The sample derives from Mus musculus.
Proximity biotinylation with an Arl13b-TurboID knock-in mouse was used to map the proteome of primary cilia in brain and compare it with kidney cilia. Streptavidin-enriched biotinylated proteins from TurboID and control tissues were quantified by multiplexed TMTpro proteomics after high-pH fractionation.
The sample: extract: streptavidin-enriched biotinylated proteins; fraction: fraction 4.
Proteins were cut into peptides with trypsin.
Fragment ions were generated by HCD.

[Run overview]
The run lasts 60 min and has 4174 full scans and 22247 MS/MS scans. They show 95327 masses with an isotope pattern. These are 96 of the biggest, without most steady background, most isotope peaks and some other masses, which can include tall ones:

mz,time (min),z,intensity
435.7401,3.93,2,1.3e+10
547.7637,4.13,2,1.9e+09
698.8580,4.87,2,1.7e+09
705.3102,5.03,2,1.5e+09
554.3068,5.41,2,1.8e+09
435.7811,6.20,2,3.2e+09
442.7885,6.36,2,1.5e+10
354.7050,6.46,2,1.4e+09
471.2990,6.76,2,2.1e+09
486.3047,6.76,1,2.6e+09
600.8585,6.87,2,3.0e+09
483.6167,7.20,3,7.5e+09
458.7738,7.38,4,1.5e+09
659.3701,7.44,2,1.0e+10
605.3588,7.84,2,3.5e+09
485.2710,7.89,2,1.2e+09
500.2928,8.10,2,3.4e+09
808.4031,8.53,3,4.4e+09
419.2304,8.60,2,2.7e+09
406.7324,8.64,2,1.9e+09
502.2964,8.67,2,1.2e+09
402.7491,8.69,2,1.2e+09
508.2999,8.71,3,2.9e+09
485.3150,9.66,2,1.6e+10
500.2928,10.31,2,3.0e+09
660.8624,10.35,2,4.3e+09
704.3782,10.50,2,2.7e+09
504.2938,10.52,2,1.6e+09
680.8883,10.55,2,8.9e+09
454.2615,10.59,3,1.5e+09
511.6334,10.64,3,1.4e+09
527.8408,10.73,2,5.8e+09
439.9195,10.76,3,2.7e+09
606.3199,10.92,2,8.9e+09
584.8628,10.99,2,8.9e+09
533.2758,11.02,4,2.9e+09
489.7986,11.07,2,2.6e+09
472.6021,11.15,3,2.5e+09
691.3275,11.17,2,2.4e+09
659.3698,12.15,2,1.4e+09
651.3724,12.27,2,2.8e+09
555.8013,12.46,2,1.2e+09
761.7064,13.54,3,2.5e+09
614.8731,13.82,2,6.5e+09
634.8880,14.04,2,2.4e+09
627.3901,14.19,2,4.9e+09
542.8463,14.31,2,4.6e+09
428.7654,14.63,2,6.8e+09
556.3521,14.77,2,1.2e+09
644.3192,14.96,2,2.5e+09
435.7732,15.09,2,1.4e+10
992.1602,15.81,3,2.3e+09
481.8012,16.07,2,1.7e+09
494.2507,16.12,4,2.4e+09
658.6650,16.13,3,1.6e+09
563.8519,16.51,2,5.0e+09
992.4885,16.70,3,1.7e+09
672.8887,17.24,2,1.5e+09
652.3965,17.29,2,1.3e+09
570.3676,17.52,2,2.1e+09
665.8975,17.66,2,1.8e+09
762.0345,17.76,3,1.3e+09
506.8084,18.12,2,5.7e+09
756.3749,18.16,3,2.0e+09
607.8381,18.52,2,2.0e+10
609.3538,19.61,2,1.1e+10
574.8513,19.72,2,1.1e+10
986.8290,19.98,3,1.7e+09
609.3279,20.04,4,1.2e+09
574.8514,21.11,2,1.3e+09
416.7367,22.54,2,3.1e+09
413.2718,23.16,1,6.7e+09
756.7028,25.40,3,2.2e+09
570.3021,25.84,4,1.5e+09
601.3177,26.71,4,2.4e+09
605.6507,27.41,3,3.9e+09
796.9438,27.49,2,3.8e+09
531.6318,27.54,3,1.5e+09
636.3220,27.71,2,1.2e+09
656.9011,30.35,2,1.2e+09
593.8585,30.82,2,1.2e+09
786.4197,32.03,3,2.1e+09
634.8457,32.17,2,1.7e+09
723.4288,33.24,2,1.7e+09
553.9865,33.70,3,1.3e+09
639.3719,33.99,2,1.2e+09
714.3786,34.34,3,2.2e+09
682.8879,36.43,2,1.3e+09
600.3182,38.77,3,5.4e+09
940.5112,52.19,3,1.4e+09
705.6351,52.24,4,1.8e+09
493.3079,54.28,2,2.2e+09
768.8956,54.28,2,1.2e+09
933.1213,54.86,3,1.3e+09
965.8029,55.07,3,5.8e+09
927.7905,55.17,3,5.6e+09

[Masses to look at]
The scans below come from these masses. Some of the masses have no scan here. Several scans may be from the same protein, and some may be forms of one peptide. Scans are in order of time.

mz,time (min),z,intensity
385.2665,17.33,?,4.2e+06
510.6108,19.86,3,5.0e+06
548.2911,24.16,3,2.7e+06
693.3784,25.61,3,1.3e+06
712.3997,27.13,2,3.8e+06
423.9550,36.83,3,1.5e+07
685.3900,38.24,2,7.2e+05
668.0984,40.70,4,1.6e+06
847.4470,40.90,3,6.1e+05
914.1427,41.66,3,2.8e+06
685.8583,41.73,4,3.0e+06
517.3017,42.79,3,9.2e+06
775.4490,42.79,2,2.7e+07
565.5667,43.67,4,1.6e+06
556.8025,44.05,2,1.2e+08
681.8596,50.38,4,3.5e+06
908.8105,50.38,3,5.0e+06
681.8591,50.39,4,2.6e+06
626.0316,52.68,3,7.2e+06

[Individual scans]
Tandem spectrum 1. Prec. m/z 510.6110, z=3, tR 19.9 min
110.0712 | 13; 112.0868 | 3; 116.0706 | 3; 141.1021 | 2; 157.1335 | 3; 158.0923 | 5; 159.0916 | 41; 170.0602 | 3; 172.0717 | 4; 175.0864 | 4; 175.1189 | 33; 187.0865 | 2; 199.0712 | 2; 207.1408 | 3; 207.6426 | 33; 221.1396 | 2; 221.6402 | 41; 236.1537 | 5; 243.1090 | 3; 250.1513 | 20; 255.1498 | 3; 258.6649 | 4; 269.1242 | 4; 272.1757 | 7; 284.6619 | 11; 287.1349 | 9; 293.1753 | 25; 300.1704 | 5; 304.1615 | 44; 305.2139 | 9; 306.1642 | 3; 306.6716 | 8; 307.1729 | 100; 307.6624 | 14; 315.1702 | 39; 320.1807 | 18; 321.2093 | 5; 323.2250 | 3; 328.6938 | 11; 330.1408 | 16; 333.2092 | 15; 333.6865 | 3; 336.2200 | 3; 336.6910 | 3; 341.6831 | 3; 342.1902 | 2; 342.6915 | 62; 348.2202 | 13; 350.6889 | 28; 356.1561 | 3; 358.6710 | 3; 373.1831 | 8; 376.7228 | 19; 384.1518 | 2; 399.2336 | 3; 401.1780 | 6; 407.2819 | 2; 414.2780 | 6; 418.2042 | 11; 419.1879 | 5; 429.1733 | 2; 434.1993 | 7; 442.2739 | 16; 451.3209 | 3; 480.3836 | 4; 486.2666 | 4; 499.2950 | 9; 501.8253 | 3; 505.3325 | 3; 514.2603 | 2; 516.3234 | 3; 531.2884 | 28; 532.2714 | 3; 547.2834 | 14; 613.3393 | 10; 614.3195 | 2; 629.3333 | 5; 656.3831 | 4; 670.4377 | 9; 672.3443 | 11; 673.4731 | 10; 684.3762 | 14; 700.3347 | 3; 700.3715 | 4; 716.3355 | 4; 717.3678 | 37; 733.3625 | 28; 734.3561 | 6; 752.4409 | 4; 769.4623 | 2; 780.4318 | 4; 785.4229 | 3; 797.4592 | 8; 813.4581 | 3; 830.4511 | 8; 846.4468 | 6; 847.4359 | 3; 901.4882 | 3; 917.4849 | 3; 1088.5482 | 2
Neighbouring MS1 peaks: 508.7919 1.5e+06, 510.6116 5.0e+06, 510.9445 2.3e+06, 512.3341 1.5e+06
Assignment: [+304.2071]-HGNALW[+15.9949]LNER
Estimated probability: 75%
Alternatives: another sequence or form (confidence 25%)
Protein: Propionyl-CoA carboxylase alpha chain, mitochondrial (Pcca, Q91ZA3), if the peptide is right
Identified fragments: 307.1729 b3^2+ | 342.6915 b4^2+ | 304.1615 y2 | 159.0916 Imm-W | 221.6402 b1^2+ | 175.1189 y1 | 733.3625 y5 | 531.2884 y4 | 250.1513 b2^2+ | 442.2739 b1 | 684.3762 b4 | 110.0712 Imm-H | 418.2042 y3 | 613.3393 b3 | 305.2139 cleaved tag | 287.1349 y2-17 | 499.2950 b2 | 797.4592 b5 | 401.1780 y3-17 | 414.2780 a1 | 846.4468 y6 | 158.0923 y1-17 | 716.3355 y5-17 | 656.3831 a4 | 172.0717 int. GN | 780.4318 b5-17 | 333.6865 b4-18^2+ | 399.2336 b5^2+ | 243.1090 int. GNA | 112.0868 Imm-R-17 | 358.6710 y5-17^2+ | 917.4849 y7 | 514.2603 y4-17 | 1088.5482 y9 | 769.4623 a5

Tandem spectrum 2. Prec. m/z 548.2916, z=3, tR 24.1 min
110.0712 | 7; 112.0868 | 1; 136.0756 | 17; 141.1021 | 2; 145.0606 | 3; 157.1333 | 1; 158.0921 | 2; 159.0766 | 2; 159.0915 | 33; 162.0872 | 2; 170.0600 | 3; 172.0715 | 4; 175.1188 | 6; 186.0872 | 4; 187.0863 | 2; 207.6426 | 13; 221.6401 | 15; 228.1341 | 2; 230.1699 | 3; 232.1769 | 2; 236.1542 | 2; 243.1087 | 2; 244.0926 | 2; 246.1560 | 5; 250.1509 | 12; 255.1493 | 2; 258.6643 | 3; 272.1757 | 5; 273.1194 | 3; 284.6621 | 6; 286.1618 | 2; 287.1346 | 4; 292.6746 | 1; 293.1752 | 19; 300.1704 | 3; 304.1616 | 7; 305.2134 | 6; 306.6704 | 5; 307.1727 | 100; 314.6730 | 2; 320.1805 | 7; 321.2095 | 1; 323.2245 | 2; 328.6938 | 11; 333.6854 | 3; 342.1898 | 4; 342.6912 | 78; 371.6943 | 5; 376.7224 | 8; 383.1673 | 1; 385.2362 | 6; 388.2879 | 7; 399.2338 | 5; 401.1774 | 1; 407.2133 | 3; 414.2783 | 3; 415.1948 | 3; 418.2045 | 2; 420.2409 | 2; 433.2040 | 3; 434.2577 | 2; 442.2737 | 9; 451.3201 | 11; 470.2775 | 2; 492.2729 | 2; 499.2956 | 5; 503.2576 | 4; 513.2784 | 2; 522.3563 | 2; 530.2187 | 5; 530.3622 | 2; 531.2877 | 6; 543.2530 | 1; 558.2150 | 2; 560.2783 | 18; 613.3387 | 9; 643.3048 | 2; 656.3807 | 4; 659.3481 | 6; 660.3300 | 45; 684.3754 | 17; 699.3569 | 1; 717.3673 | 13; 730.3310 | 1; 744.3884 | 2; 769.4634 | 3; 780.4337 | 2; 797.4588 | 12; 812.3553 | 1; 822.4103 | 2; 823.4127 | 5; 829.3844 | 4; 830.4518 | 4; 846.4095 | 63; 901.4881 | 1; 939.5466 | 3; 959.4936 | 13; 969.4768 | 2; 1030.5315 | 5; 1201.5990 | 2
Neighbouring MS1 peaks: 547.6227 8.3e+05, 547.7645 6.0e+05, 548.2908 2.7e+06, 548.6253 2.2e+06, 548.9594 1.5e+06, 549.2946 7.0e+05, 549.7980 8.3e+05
Assignment: [+304.2071]-HGNALWLNERE
Estimated probability: 99%
Protein: Propionyl-CoA carboxylase alpha chain, mitochondrial (Pcca, Q91ZA3)
Identified fragments: 307.1727 b3^2+ | 342.6912 b4^2+ | 846.4095 y6 | 660.3300 y5 | 159.0915 Imm-W | 684.3754 b4 | 221.6401 b1^2+ | 959.4936 y7 | 797.4588 b5 | 250.1509 b2^2+ | 442.2737 b1 | 613.3387 b3 | 110.0712 Imm-H | 304.1616 y2 | 305.2134 cleaved tag | 1030.5315 y8 | 499.2956 b2 | 399.2338 b5^2+ | 272.1757 int. LW-28 | 530.2187 y4-17 | 829.3844 y6-17 | 186.0872 int. NA | 656.3807 a4 | 287.1346 y2-17 | 172.0715 int. GN | 414.2783 a1 | 769.4634 a5 | 415.1948 y3-18 | 300.1704 int. LW | 333.6854 b4-18^2+ | 433.2040 y3 | 643.3048 y5-17 | 158.0921 int. NA-28 | 244.0926 int. NE | 1201.5990 y10 | 780.4337 b5-17 | 243.1087 int. GNA | 492.2729 b6^2+ | 228.1341 int. LN | 513.2784 int. LNER | 112.0868 Imm-R-17 | 543.2530 int. WLNE

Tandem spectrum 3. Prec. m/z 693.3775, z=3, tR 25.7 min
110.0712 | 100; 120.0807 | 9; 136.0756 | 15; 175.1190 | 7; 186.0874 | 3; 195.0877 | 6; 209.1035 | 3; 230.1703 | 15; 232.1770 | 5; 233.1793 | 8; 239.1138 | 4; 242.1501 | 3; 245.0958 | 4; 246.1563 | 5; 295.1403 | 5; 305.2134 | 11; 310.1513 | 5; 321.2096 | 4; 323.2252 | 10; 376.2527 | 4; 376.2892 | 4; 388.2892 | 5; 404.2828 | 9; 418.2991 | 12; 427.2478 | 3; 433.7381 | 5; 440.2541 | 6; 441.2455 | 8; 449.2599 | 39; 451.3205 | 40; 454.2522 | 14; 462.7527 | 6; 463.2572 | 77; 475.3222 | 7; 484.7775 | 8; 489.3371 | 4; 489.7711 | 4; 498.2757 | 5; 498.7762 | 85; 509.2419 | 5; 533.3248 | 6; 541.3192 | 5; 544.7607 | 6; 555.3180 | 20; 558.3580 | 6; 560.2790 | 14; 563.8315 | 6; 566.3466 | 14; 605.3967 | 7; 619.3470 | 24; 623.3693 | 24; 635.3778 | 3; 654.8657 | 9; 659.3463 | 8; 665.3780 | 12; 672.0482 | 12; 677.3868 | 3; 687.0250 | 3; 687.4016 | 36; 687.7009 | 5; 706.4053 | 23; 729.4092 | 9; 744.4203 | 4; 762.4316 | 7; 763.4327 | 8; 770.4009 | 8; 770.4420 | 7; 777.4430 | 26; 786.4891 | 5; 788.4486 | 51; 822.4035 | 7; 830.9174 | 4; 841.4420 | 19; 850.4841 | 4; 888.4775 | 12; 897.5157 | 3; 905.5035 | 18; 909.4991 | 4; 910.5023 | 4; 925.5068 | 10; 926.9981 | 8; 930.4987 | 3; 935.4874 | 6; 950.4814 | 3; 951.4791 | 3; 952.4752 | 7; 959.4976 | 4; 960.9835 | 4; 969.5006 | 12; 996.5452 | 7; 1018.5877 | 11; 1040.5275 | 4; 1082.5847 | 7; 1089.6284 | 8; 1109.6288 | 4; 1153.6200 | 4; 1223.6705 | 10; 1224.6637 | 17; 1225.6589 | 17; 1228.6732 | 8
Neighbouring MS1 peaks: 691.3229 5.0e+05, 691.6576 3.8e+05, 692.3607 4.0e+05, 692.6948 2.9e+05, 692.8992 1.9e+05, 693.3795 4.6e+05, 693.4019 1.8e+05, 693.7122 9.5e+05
Assignment: [+304.2071]-IGPDTHAIQAM[+15.9949]GDK[+304.2071]
Estimated probability: 99%
Protein: Propionyl-CoA carboxylase alpha chain, mitochondrial (Pcca, Q91ZA3)
Identified fragments: 110.0712 Imm-H | 498.7762 b7^2+ | 463.2572 b6^2+ | 788.4486 b5 | 451.3205 y1 | 687.4016 b4 | 777.4430 y5-64 | 619.3470 b9^2+ | 623.3693 y3 | 706.4053 y4-64 | 555.3180 b8^2+ | 841.4420 y5 | 905.5035 y6-64 | 566.3466 y2 | 454.2522 b6-18^2+ | 672.0482 precursor-64^3+ | 418.2991 b1 | 969.5006 y6 | 1018.5877 y7-64 | 305.2134 cleaved tag | 925.5068 b6 | 654.8657 b10^2+ | 770.4009 y4 | 1089.6284 y8-64 | 770.4420 b5-18 | 996.5452 b7 | 475.3222 b2 | 952.4752 y6-17 | 1082.5847 y7 | 822.4035 y13-17^2+ | 687.7009 precursor-17^3+ | 310.1513 int. THA | 1153.6200 y8 | 489.7711 b7-18^2+ | 239.1138 int. TH | 1109.6288 b8 | 830.9174 y13^2+ | 209.1035 int. HA | 242.1501 int. IQ | 897.5157 a6

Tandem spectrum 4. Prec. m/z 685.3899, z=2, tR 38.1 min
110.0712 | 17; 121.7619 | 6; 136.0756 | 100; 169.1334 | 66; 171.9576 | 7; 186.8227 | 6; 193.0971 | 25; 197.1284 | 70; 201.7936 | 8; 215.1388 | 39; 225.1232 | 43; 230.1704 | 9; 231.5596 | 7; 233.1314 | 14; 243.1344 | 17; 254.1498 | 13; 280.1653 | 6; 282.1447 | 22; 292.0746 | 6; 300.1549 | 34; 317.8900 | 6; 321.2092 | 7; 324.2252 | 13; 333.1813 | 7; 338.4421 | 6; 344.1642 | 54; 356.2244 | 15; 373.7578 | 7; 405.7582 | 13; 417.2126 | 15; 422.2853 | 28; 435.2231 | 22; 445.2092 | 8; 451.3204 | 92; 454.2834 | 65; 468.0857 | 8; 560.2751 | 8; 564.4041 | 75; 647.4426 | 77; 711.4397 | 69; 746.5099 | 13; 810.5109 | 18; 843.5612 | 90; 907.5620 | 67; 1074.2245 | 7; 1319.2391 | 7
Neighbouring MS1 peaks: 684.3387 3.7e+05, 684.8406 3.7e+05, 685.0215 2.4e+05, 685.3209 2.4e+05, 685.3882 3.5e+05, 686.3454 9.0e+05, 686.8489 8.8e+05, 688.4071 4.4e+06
Assignment: EIGYPVM[+15.9949]IK[+304.2071]
Estimated probability: 99%
Protein: Propionyl-CoA carboxylase alpha chain, mitochondrial (Pcca, Q91ZA3)
Identified fragments: 136.0756 Imm-Y | 451.3204 y1 | 843.5612 y5-64 | 647.4426 y3-64 | 564.4041 y2 | 197.1284 int. PV | 711.4397 y3 | 907.5620 y5 | 169.1334 int. PV-28 | 454.2834 y5^2+ | 344.1642 int. PVM[+15.9949] | 225.1232 b2-18 | 215.1388 a2 | 300.1549 b3 | 422.2853 y5-64^2+ | 282.1447 b3-18 | 810.5109 y4 | 243.1344 b2 | 417.2126 int. GYPV | 405.7582 y4^2+ | 746.5099 y4-64 | 445.2092 b4-18 | 560.2751 b5 | 373.7578 y4-64^2+

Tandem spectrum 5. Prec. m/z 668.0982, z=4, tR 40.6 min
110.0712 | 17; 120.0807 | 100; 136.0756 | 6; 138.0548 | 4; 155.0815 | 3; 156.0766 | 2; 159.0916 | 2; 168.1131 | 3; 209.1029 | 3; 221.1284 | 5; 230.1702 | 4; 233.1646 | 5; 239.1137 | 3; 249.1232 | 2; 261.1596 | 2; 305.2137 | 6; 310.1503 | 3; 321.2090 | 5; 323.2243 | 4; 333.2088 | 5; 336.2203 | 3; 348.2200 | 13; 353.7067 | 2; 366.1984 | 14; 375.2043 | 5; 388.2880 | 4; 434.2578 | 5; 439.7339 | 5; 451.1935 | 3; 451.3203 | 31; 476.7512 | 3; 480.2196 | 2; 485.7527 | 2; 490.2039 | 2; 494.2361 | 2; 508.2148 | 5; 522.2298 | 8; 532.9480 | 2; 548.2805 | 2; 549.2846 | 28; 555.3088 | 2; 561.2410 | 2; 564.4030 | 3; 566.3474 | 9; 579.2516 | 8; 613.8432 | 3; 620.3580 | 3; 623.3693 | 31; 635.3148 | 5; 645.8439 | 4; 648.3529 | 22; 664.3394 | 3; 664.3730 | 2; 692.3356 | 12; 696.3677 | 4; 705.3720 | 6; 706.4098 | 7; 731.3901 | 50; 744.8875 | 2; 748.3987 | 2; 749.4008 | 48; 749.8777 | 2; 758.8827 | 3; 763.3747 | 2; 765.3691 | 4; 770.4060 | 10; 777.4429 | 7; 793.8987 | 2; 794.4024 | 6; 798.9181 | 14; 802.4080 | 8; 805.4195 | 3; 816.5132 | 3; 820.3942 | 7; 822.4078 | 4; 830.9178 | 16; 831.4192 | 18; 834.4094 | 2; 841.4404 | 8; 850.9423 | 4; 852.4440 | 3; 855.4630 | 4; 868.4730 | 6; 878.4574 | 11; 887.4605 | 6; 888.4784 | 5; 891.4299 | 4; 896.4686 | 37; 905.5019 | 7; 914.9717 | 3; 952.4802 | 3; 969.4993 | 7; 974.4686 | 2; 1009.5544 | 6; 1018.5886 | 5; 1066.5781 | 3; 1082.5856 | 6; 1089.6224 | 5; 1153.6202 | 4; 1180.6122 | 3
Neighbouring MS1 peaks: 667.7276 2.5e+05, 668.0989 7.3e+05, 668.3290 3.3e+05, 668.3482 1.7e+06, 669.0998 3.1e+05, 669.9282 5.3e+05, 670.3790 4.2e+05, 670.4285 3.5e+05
Relative to scan 3, this peptide measures about 591.25 Da heavier. The peaks in common include scan 3's y2, y3, y4, y5, y6, y7, y8 and y13^2+. Moved by the same mass, divided by the ion's charge: that scan's b1 to 1009.5544 (b6 here), b2 to 1066.5781 (b7 here), b6^2+ to 758.8827 (b11^2+ here), b7^2+ to 794.4024 (b12^2+ here), b8^2+ to 850.9423 (b13^2+ here).
Assignment: [+304.2071]-EDVTFIGPDTHAIQAM[+15.9949]GDK[+304.2071]
Estimated probability: 99%
Protein: Propionyl-CoA carboxylase alpha chain, mitochondrial (Pcca, Q91ZA3)
Identified fragments: 120.0807 Imm-F | 731.3901 b4-18 | 749.4008 b4 | 896.4686 b5 | 623.3693 y3 | 451.3203 y1 | 549.2846 b2 | 648.3529 b3 | 831.4192 y13^2+ iso1 | 110.0712 Imm-H | 830.9178 y13^2+ | 798.9181 y13-64^2+ | 878.4574 b5-18 | 770.4060 y4 | 566.3474 y2 | 522.2298 int. PDTHA | 841.4404 y5 | 802.4080 y12^2+ | 969.4993 y6 | 777.4429 y5-64 | 706.4098 y4-64 | 905.5019 y6-64 | 1082.5856 y7 | 868.4730 a5 | 794.4024 b12^2+ | 1009.5544 b6 | 887.4605 y14^2+ | 305.2137 cleaved tag | 1018.5886 y7-64 | 221.1284 int. TF-28 | 233.1646 int. FI-28 | 1089.6224 y8-64 | 635.3148 int. PDTHAI | 434.2578 b1 | 822.4078 y13-17^2+ | 855.4630 y14-64^2+ | 1153.6202 y8 | 850.9423 b13^2+ | 696.3677 y10^2+ | 645.8439 y9^2+ | 620.3580 a3 | 613.8432 y9-64^2+ | 1066.5781 b7 | 758.8827 b11^2+ | 155.0815 int. GP | 239.1137 int. TH | 209.1029 int. HA | 451.1935 int. PDTH | 952.4802 y6-17 | 310.1503 int. THA | 914.9717 b14^2+ | 793.8987 y12-17^2+ | 749.8777 b11-18^2+ | 664.3730 y10-64^2+ | 249.1232 int. TF | 261.1596 int. FI

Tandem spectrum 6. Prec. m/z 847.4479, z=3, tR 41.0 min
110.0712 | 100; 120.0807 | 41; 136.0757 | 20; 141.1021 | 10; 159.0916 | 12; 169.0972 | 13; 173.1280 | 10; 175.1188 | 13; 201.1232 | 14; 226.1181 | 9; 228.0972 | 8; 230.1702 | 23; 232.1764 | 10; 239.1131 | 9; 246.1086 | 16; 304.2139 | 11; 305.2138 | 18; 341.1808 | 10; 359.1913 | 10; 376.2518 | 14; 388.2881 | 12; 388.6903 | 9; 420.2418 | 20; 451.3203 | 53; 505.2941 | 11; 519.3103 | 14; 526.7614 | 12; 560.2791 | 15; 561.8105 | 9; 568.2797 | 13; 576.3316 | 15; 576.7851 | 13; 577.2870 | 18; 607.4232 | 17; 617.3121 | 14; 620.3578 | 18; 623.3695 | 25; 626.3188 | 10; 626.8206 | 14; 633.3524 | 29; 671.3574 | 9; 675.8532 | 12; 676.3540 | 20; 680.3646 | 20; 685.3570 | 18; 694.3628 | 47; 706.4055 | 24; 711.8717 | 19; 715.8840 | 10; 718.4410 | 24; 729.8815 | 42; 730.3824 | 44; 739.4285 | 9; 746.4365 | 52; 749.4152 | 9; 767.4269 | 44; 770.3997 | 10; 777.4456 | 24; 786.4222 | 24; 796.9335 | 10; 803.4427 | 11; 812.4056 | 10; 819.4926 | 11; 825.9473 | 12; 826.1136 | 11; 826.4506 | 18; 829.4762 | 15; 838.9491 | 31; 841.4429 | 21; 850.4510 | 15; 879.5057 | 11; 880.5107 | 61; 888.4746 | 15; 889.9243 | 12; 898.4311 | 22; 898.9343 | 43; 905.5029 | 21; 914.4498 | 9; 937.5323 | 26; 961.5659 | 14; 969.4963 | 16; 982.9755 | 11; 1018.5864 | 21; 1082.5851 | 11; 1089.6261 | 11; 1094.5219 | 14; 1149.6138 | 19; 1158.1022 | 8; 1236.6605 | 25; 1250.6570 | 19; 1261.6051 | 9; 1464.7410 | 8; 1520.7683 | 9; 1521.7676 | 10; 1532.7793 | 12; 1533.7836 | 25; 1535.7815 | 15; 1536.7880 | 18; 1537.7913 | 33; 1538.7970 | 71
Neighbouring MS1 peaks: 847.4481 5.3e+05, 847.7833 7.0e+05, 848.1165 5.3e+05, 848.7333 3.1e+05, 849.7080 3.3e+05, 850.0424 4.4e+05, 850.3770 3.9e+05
Compared with scan 5, this peptide measures about 129.04 Da lighter. Shared peaks include scan 5's y1, y3, y4, y5, y6 and y7. Moved by the same mass: scan 5's b2 to 420.2418 (b1 here), b3 to 519.3103 (b2 here), b4 to 620.3578 (b3 here), b5 to 767.4269 (b4 here), b6 to 880.5107 (b5 here).
Assignment: [+304.2071]-DVTFIGPDTHAIQAM[+15.9949]GDK[+304.2071]
Estimated probability: 99%
Protein: Propionyl-CoA carboxylase alpha chain, mitochondrial (Pcca, Q91ZA3)
Identified fragments: 110.0712 Imm-H | 880.5107 b5 | 451.3203 y1 | 694.3628 b10^2+ | 767.4269 b4 | 730.3824 b11^2+ iso1 | 729.8815 b11^2+ | 120.0807 Imm-F | 937.5323 b6 | 623.3695 y3 | 786.4222 b12^2+ | 777.4456 y5-64 | 706.4055 y4-64 | 905.5029 y6-64 | 1018.5864 y7-64 | 841.4429 y5 | 420.2418 b1 | 1149.6138 b8 | 1250.6570 b9 | 685.3570 b10-18^2+ | 826.4506 precursor-64^3+ iso1 | 620.3578 b3 | 305.2138 cleaved tag | 969.4963 y6 | 850.4510 b13^2+ | 519.3103 b2 | 1089.6261 y8-64 | 826.1136 precursor-64^3+ | 1082.5851 y7 | 770.3997 y4 | 739.4285 a4 | 749.4152 b4-18

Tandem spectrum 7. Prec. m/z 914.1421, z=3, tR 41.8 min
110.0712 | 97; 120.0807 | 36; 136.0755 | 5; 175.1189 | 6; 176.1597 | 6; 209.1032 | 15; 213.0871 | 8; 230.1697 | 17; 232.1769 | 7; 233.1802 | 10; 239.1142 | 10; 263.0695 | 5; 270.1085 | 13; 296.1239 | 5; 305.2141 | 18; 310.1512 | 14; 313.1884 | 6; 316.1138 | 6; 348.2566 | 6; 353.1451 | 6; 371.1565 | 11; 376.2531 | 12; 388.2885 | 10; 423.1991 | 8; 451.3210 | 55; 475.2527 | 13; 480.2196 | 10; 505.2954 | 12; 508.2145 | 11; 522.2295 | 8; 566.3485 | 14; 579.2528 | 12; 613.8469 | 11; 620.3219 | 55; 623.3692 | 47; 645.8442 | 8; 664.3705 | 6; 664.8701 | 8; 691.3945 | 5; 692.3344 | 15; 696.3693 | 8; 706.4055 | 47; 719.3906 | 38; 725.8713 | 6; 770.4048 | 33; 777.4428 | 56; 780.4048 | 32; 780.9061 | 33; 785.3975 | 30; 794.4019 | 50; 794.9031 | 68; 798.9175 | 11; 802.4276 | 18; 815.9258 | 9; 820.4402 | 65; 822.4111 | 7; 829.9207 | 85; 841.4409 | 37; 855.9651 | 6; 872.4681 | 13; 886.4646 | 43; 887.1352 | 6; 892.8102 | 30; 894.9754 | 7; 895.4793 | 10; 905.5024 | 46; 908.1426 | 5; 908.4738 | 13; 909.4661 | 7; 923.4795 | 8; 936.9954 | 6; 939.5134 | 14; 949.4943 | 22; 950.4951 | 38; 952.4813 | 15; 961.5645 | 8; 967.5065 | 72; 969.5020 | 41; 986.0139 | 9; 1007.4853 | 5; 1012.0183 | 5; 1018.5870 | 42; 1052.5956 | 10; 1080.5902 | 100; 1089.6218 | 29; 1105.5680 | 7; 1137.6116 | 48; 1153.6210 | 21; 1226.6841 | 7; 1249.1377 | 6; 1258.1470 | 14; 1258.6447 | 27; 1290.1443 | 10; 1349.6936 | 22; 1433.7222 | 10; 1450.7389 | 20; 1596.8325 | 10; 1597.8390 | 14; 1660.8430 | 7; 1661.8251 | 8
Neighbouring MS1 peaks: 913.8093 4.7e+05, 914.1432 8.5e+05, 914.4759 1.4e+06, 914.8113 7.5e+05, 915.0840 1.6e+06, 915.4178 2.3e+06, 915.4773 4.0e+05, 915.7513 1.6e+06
Against scan 5, the neutral mass is about 71.04 Da heavier. The peaks in common include that scan's y2, y3, y4, y5, y6, y8, y9^2+ and y10^2+. Moved by the same mass: that scan's b1 to 505.2954 (b2 here), b2 to 620.3219 (b3 here), b3 to 719.3906 (b4 here), b4 to 820.4402 (b5 here), b5 to 967.5065 (b6 here).
Assignment: [+304.2071]-AEDVTFIGPDTHAIQAM[+15.9949]GDK[+304.2071]
Estimated probability: 99%
Protein: Propionyl-CoA carboxylase alpha chain, mitochondrial (Pcca, Q91ZA3)
Identified fragments: 1080.5902 b7 | 110.0712 Imm-H | 829.9207 b13^2+ | 967.5065 b6 | 794.9031 b12^2+ iso1 | 820.4402 b5 | 777.4428 y5-64 | 451.3210 y1 | 620.3219 b3 | 794.4019 b12^2+ | 1137.6116 b8 | 706.4055 y4-64 | 623.3692 y3 | 905.5024 y6-64 | 886.4646 b14^2+ | 1018.5870 y7-64 | 969.5020 y6 | 719.3906 b4 | 950.4951 b15^2+ | 841.4409 y5 | 120.0807 Imm-F | 770.4048 y4 | 892.8102 precursor-64^3+ | 785.3975 b12-18^2+ | 1089.6218 y8-64 | 1349.6936 b10 | 949.4943 b6-18 | 1153.6210 y8 | 1450.7389 b11 | 802.4276 b5-18 | 305.2141 cleaved tag | 209.1032 int. HA | 952.4813 y6-17 | 566.3485 y2 | 1597.8390 y13-64 iso1 | 310.1512 int. THA | 939.5134 a6 | 270.1085 int. GPD | 908.4738 precursor-17^3+ | 376.2531 b1 | 505.2954 b2 | 371.1565 int. GPDT | 613.8469 y9-64^2+ | 239.1142 int. TH | 1052.5956 a7 | 1596.8325 y13-64 | 986.0139 b16^2+ | 645.8442 y9^2+ | 696.3693 y10^2+ | 522.2295 int. PDTHA | 213.0871 int. PD | 664.8701 y10-64^2+ iso1 | 822.4111 y13-17^2+ | 1226.6841 y9-64 | 1660.8430 y13 | 348.2566 a1 | 664.3705 y10-64^2+ | 313.1884 int. AIQ | 908.1426 precursor-18^3+ | 691.3945 a4

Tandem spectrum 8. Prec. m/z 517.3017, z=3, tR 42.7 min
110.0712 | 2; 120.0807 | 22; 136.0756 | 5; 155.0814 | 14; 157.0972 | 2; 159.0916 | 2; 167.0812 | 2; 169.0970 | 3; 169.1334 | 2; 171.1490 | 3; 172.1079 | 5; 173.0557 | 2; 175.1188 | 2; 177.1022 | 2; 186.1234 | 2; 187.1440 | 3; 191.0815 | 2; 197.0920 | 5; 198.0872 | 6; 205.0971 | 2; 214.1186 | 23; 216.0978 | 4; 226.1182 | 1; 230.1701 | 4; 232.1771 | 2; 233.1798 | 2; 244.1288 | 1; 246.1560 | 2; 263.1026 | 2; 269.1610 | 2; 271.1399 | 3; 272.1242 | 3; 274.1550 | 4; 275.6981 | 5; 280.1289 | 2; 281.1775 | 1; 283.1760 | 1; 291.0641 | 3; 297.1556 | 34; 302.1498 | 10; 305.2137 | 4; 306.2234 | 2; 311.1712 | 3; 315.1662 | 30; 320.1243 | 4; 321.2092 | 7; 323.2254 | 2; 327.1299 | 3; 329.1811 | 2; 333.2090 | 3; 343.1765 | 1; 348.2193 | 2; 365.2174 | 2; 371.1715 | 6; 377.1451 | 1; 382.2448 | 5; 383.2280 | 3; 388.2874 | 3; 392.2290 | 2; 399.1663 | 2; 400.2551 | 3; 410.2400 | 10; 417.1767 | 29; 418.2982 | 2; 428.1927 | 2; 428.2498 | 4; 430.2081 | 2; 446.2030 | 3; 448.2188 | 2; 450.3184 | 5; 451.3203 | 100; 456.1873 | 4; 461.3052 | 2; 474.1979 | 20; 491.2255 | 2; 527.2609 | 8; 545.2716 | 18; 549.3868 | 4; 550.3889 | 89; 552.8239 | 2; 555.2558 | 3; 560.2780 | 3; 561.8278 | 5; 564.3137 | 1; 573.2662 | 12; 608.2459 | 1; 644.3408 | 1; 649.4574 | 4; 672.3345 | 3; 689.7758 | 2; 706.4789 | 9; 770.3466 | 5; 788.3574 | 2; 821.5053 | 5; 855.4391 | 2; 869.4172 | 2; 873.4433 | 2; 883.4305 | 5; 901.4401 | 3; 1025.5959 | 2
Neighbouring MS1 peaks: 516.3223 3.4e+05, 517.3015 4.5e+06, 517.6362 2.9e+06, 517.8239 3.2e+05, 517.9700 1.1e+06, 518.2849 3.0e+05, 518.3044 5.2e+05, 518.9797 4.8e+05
Assignment: VNTIPGFDGVVK[+304.2071]
Estimated probability: 99%
Protein: Propionyl-CoA carboxylase alpha chain, mitochondrial (Pcca, Q91ZA3)
Identified fragments: 451.3203 y1 | 550.3889 y2 | 297.1556 b3-18 | 315.1662 b3 | 417.1767 int. PGFD | 214.1186 b2 | 120.0807 Imm-F | 474.1979 int. PGFDG | 155.0814 int. PG | 573.2662 int. PGFDGV | 302.1498 int. PGF | 410.2400 b4-18 | 706.4789 y4 | 198.0872 int. NT-18 | 197.0920 b2-17 | 883.4305 b9-18 | 561.8278 y8^2+ | 275.6981 y2^2+ | 821.5053 y5 | 305.2137 cleaved tag | 320.1243 int. GFD | 428.2498 b4 | 216.0978 int. NT | 649.4574 y3 | 901.4401 b9 | 400.2551 a4 | 272.1242 int. DGV | 311.1712 int. NTI-18 | 177.1022 int. GF-28 | 186.1234 a2 | 552.8239 y8-18^2+ | 873.4433 a9 | 205.0971 int. GF | 157.0972 int. GV | 1025.5959 y7 | 263.1026 int. FD | 173.0557 int. DG | 329.1811 int. NTI | 377.1451 int. GFDG | 564.3137 b6-18

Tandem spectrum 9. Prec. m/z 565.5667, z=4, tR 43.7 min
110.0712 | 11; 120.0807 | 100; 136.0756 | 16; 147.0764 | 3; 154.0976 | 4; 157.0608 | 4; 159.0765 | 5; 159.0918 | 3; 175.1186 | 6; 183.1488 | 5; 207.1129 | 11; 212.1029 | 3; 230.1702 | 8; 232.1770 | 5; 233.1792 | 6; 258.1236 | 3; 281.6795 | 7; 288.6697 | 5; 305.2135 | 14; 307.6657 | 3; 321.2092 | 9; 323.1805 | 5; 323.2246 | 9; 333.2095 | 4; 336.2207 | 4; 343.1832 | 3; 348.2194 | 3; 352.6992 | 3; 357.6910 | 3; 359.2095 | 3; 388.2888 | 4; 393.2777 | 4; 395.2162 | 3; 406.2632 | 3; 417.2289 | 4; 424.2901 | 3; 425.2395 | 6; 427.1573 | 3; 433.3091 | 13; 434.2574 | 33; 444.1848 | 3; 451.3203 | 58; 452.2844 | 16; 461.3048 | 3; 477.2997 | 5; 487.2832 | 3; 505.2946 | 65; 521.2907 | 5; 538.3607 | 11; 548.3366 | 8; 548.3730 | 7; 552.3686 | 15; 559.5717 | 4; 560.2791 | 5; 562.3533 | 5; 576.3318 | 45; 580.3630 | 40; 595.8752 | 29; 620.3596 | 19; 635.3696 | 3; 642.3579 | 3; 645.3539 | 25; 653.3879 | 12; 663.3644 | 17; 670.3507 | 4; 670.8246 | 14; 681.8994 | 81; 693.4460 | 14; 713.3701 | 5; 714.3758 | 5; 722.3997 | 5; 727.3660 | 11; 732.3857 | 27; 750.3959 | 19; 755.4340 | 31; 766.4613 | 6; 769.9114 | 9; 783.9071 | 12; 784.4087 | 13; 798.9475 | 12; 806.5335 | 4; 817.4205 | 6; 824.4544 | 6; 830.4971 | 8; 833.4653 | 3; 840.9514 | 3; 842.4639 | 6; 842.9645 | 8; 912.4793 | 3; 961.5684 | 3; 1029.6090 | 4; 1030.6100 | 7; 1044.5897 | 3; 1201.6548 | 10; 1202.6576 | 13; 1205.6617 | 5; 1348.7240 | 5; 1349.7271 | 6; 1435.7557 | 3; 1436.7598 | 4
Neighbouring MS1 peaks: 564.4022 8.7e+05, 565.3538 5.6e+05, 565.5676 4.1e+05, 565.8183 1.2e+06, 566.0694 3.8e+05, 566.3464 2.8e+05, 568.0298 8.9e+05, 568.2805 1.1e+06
Assignment: [+304.2071]-EAASSFGDDRLLIEK[+304.2071]
Estimated probability: 99%
Protein: Propionyl-CoA carboxylase alpha chain, mitochondrial (Pcca, Q91ZA3)
Identified fragments: 120.0807 Imm-F | 681.8994 y9^2+ | 505.2946 b2 | 451.3203 y1 | 576.3318 b3 | 580.3630 y2 | 434.2574 b1 | 755.4340 y10^2+ | 595.8752 y7^2+ | 732.3857 b5-18 | 645.3539 b4-18 | 750.3959 b5 | 663.3644 b4 | 305.2135 cleaved tag | 670.8246 b10^2+ | 693.4460 y3 | 433.3091 y1-18 | 784.4087 b12^2+ iso1 | 783.9071 b12^2+ | 653.3879 y8^2+ | 798.9475 y11^2+ | 727.3660 b11^2+ | 538.3607 y6^2+ | 842.9645 y12^2+ iso1 | 548.3366 a3 | 281.6795 y2-18^2+ | 842.4639 y12^2+ | 562.3533 y2-18 | 722.3997 a5 | 477.2997 a2 | 159.0765 int. AS | 806.5335 y4 | 635.3696 a4 | 833.4653 y12-18^2+ | 444.1848 int. GDDR | 487.2832 b2-18 | 406.2632 a1

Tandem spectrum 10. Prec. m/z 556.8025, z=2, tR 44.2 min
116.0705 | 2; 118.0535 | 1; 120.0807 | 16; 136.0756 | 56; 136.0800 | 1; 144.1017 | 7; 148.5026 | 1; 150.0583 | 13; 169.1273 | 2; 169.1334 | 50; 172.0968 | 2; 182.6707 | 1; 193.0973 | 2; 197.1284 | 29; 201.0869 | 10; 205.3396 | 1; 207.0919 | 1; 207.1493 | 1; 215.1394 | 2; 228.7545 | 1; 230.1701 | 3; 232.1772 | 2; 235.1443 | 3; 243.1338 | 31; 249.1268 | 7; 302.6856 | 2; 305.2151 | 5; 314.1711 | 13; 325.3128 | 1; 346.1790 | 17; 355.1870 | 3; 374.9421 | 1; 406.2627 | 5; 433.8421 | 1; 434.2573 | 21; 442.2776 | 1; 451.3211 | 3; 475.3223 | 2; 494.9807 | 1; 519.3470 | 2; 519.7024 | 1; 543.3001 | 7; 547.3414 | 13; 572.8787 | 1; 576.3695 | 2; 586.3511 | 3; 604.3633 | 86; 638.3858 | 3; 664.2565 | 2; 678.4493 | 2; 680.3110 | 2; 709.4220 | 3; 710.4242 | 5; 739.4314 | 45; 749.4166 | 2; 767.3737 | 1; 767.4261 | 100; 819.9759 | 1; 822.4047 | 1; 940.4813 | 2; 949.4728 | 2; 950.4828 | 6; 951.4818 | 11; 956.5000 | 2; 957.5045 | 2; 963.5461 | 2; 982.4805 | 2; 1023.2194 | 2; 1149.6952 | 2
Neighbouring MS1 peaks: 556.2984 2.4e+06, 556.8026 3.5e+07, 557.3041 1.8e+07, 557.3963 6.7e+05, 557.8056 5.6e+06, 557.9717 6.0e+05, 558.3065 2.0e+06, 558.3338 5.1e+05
Assignment: [+304.2071]-EIGYPVM
Estimated probability: 99%
Protein: Propionyl-CoA carboxylase alpha chain, mitochondrial (Pcca, Q91ZA3)
Identified fragments: 767.4261 b4 | 604.3633 b3 | 136.0756 Imm-Y | 169.1334 int. PV-28 | 739.4314 a4 | 197.1284 int. PV | 434.2573 b1 | 346.1790 y3 | 150.0583 y1 | 547.3414 b2 | 249.1268 y2 | 305.2151 cleaved tag | 406.2627 a1 | 586.3511 b3-18 | 963.5461 b6 | 576.3695 a3 | 749.4166 b4-18 | 519.3470 a2

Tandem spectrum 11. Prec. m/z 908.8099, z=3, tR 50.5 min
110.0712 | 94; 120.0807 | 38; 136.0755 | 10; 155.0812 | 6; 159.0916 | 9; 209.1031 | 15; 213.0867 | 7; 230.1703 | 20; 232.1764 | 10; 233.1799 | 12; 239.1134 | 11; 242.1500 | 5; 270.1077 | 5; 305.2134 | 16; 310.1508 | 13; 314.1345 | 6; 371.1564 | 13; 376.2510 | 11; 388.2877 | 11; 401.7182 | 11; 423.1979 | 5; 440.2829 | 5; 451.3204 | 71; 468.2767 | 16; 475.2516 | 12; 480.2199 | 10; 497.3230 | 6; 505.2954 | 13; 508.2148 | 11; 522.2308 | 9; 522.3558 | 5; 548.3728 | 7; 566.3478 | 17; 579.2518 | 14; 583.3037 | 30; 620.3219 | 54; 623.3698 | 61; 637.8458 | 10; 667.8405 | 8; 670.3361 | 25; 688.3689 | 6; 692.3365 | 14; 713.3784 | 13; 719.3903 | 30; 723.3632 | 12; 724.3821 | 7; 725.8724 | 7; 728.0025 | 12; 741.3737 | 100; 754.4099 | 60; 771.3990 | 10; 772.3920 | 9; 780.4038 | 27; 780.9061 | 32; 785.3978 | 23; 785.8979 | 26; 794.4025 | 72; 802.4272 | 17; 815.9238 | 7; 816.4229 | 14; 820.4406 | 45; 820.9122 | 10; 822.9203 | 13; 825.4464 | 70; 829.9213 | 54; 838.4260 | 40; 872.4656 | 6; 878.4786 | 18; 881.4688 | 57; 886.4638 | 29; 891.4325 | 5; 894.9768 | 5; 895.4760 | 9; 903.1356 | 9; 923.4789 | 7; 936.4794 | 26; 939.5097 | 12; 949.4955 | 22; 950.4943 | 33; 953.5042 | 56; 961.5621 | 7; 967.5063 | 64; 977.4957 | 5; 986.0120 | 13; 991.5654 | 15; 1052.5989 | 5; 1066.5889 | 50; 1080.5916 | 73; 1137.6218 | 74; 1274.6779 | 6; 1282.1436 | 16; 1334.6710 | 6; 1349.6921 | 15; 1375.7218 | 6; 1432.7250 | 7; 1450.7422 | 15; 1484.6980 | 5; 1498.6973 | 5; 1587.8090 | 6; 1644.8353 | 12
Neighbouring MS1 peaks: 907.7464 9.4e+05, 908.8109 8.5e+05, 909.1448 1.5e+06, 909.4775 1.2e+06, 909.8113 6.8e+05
Against scan 7, the neutral mass is about 16.00 Da lighter. The peaks in common include scan 7's b12^2+, b13^2+, b14^2+, b15^2+, b16^2+, y1, y2 and y3. Moved by the same mass, divided by the ion's charge: that scan's y4 to 754.4099, y5 to 825.4464, y6 to 953.5042, y9^2+ to 637.8458, y10^2+ to 688.3689.
Assignment: [+304.2071]-AEDVTFIGPDTHAIQAMGDK[+304.2071]
Estimated probability: 99%
Protein: Propionyl-CoA carboxylase alpha chain, mitochondrial (Pcca, Q91ZA3)
Identified fragments: 110.0712 Imm-H | 1137.6218 b8 | 1080.5916 b7 | 794.4025 b12^2+ | 451.3204 y1 | 825.4464 y5 | 967.5063 b6 | 623.3698 y3 | 754.4099 y4 | 953.5042 y6 | 829.9213 b13^2+ | 620.3219 b3 | 1066.5889 y7 | 820.4406 b5 | 120.0807 Imm-F | 950.4943 b15^2+ | 719.3903 b4 | 886.4638 b14^2+ | 785.8979 y12-17^2+ | 936.4794 y6-17 | 785.3978 b12-18^2+ | 949.4955 b6-18 | 802.4272 b5-18 | 566.3478 y2 | 305.2134 cleaved tag | 1349.6921 b10 | 1450.7422 b11 | 209.1031 int. HA | 505.2954 b2 | 822.9203 y13^2+ | 371.1564 int. GPDT | 310.1508 int. THA | 986.0120 b16^2+ | 939.5097 a6 | 1644.8353 y13 | 376.2510 b1 | 239.1134 int. TH | 820.9122 b13-18^2+ | 637.8458 y9^2+ | 522.2308 int. PDTHA | 903.1356 precursor-17^3+ | 213.0867 int. PD | 1432.7250 b11-18 | 1274.6779 y9 | 688.3689 y10^2+ | 314.1345 int. PDT | 1375.7218 y10 | 155.0812 int. GP | 1587.8090 b12 | 242.1500 int. IQ | 977.4957 b16-17^2+ | 270.1077 int. GPD | 1052.5989 a7

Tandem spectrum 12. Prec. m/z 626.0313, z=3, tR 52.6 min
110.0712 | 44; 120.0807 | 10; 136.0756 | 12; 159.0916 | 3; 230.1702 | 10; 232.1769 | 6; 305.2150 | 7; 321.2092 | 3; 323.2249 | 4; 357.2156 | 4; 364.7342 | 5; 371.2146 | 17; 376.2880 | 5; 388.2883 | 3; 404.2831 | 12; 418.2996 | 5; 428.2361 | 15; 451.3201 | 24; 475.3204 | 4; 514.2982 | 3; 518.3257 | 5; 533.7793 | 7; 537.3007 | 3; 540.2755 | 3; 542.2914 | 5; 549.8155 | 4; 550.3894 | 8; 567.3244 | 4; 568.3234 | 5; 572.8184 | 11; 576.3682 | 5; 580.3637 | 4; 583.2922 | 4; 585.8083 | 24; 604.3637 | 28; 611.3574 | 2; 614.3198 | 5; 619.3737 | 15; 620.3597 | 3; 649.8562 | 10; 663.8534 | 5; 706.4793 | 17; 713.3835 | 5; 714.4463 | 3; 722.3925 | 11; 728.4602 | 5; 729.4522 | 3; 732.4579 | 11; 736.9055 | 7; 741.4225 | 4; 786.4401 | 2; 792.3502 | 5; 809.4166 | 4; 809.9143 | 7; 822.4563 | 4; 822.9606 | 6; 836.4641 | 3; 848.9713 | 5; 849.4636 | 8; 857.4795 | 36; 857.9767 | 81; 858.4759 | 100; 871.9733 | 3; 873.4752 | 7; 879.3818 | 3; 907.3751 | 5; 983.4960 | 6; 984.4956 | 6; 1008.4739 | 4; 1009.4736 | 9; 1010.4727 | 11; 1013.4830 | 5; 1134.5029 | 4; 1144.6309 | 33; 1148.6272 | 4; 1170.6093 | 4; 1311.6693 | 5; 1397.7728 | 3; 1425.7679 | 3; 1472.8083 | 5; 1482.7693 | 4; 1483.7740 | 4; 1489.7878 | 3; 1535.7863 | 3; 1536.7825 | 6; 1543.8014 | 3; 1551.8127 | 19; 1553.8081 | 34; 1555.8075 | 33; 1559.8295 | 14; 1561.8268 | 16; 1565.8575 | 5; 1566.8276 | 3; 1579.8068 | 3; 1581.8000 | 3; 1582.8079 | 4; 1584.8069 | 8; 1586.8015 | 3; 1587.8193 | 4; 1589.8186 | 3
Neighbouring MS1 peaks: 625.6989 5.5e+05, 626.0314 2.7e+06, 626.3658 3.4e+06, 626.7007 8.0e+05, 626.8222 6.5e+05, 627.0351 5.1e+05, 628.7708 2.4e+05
Compared with scan 8, the neutral mass is about 326.19 Da heavier. The peaks in common include that scan's y1, y2 and y4.
Assignment: [+304.2071]-VNTIPGFDGVVK[+304.2071] with a sodium ion in place of a proton (+21.982 Da) (unlocalised)
Estimated probability: 90%
Protein: Propionyl-CoA carboxylase alpha chain, mitochondrial (Pcca, Q91ZA3)
Identified fragments: 1144.6309 y8 | 451.3201 y1 | 706.4793 y4 | 619.3737 b3 | 404.2831 b1 | 572.8184 y8^2+ | 732.4579 b4 | 120.0807 Imm-F | 550.3894 y2 | 305.2150 cleaved tag | 736.9055 y11^2+ | 376.2880 a1 | 1472.8083 y11 | 518.3257 b2 | 1170.6093 b8 | 1425.7679 b11 | 620.3597 precursor-17^3+ | 714.4463 b4-18 | 1397.7728 a11

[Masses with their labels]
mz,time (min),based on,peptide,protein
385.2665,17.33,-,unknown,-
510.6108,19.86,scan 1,[+304.2071]-HGNALW[+15.9949]LNER (uncertain),"Pcca, if the peptide is right"
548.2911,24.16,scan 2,[+304.2071]-HGNALWLNERE,Pcca
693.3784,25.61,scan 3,[+304.2071]-IGPDTHAIQAM[+15.9949]GDK[+304.2071],Pcca
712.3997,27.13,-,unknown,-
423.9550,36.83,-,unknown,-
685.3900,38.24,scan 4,EIGYPVM[+15.9949]IK[+304.2071],Pcca
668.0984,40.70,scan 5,[+304.2071]-EDVTFIGPDTHAIQAM[+15.9949]GDK[+304.2071],Pcca
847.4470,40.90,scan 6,[+304.2071]-DVTFIGPDTHAIQAM[+15.9949]GDK[+304.2071],Pcca
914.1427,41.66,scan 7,[+304.2071]-AEDVTFIGPDTHAIQAM[+15.9949]GDK[+304.2071],Pcca
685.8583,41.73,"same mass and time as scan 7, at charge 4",[+304.2071]-AEDVTFIGPDTHAIQAM[+15.9949]GDK[+304.2071],Pcca
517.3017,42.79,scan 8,VNTIPGFDGVVK[+304.2071],Pcca
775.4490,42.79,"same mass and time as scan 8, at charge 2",VNTIPGFDGVVK[+304.2071],Pcca
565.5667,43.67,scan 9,[+304.2071]-EAASSFGDDRLLIEK[+304.2071],Pcca
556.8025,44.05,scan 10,[+304.2071]-EIGYPVM,Pcca
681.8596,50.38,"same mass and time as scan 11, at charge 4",[+304.2071]-AEDVTFIGPDTHAIQAMGDK[+304.2071],Pcca
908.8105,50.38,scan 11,[+304.2071]-AEDVTFIGPDTHAIQAMGDK[+304.2071],Pcca
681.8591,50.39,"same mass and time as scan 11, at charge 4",[+304.2071]-AEDVTFIGPDTHAIQAMGDK[+304.2071],Pcca
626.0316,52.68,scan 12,[+304.2071]-VNTIPGFDGVVK[+304.2071] + a sodium ion in place of a proton (+21.982 Da) (site open),Pcca

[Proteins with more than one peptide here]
- Scans 2, 3, 4, 5, 6, 7, 8, 9, 10, 11 and 12: 9 peptides of Propionyl-CoA carboxylase alpha chain, mitochondrial (Pcca, Q91ZA3). These scans cover residues 154-173, 185-196, 207-215, 244-258 and 275-285 of its 724 residues. Scan 1 may belong here too.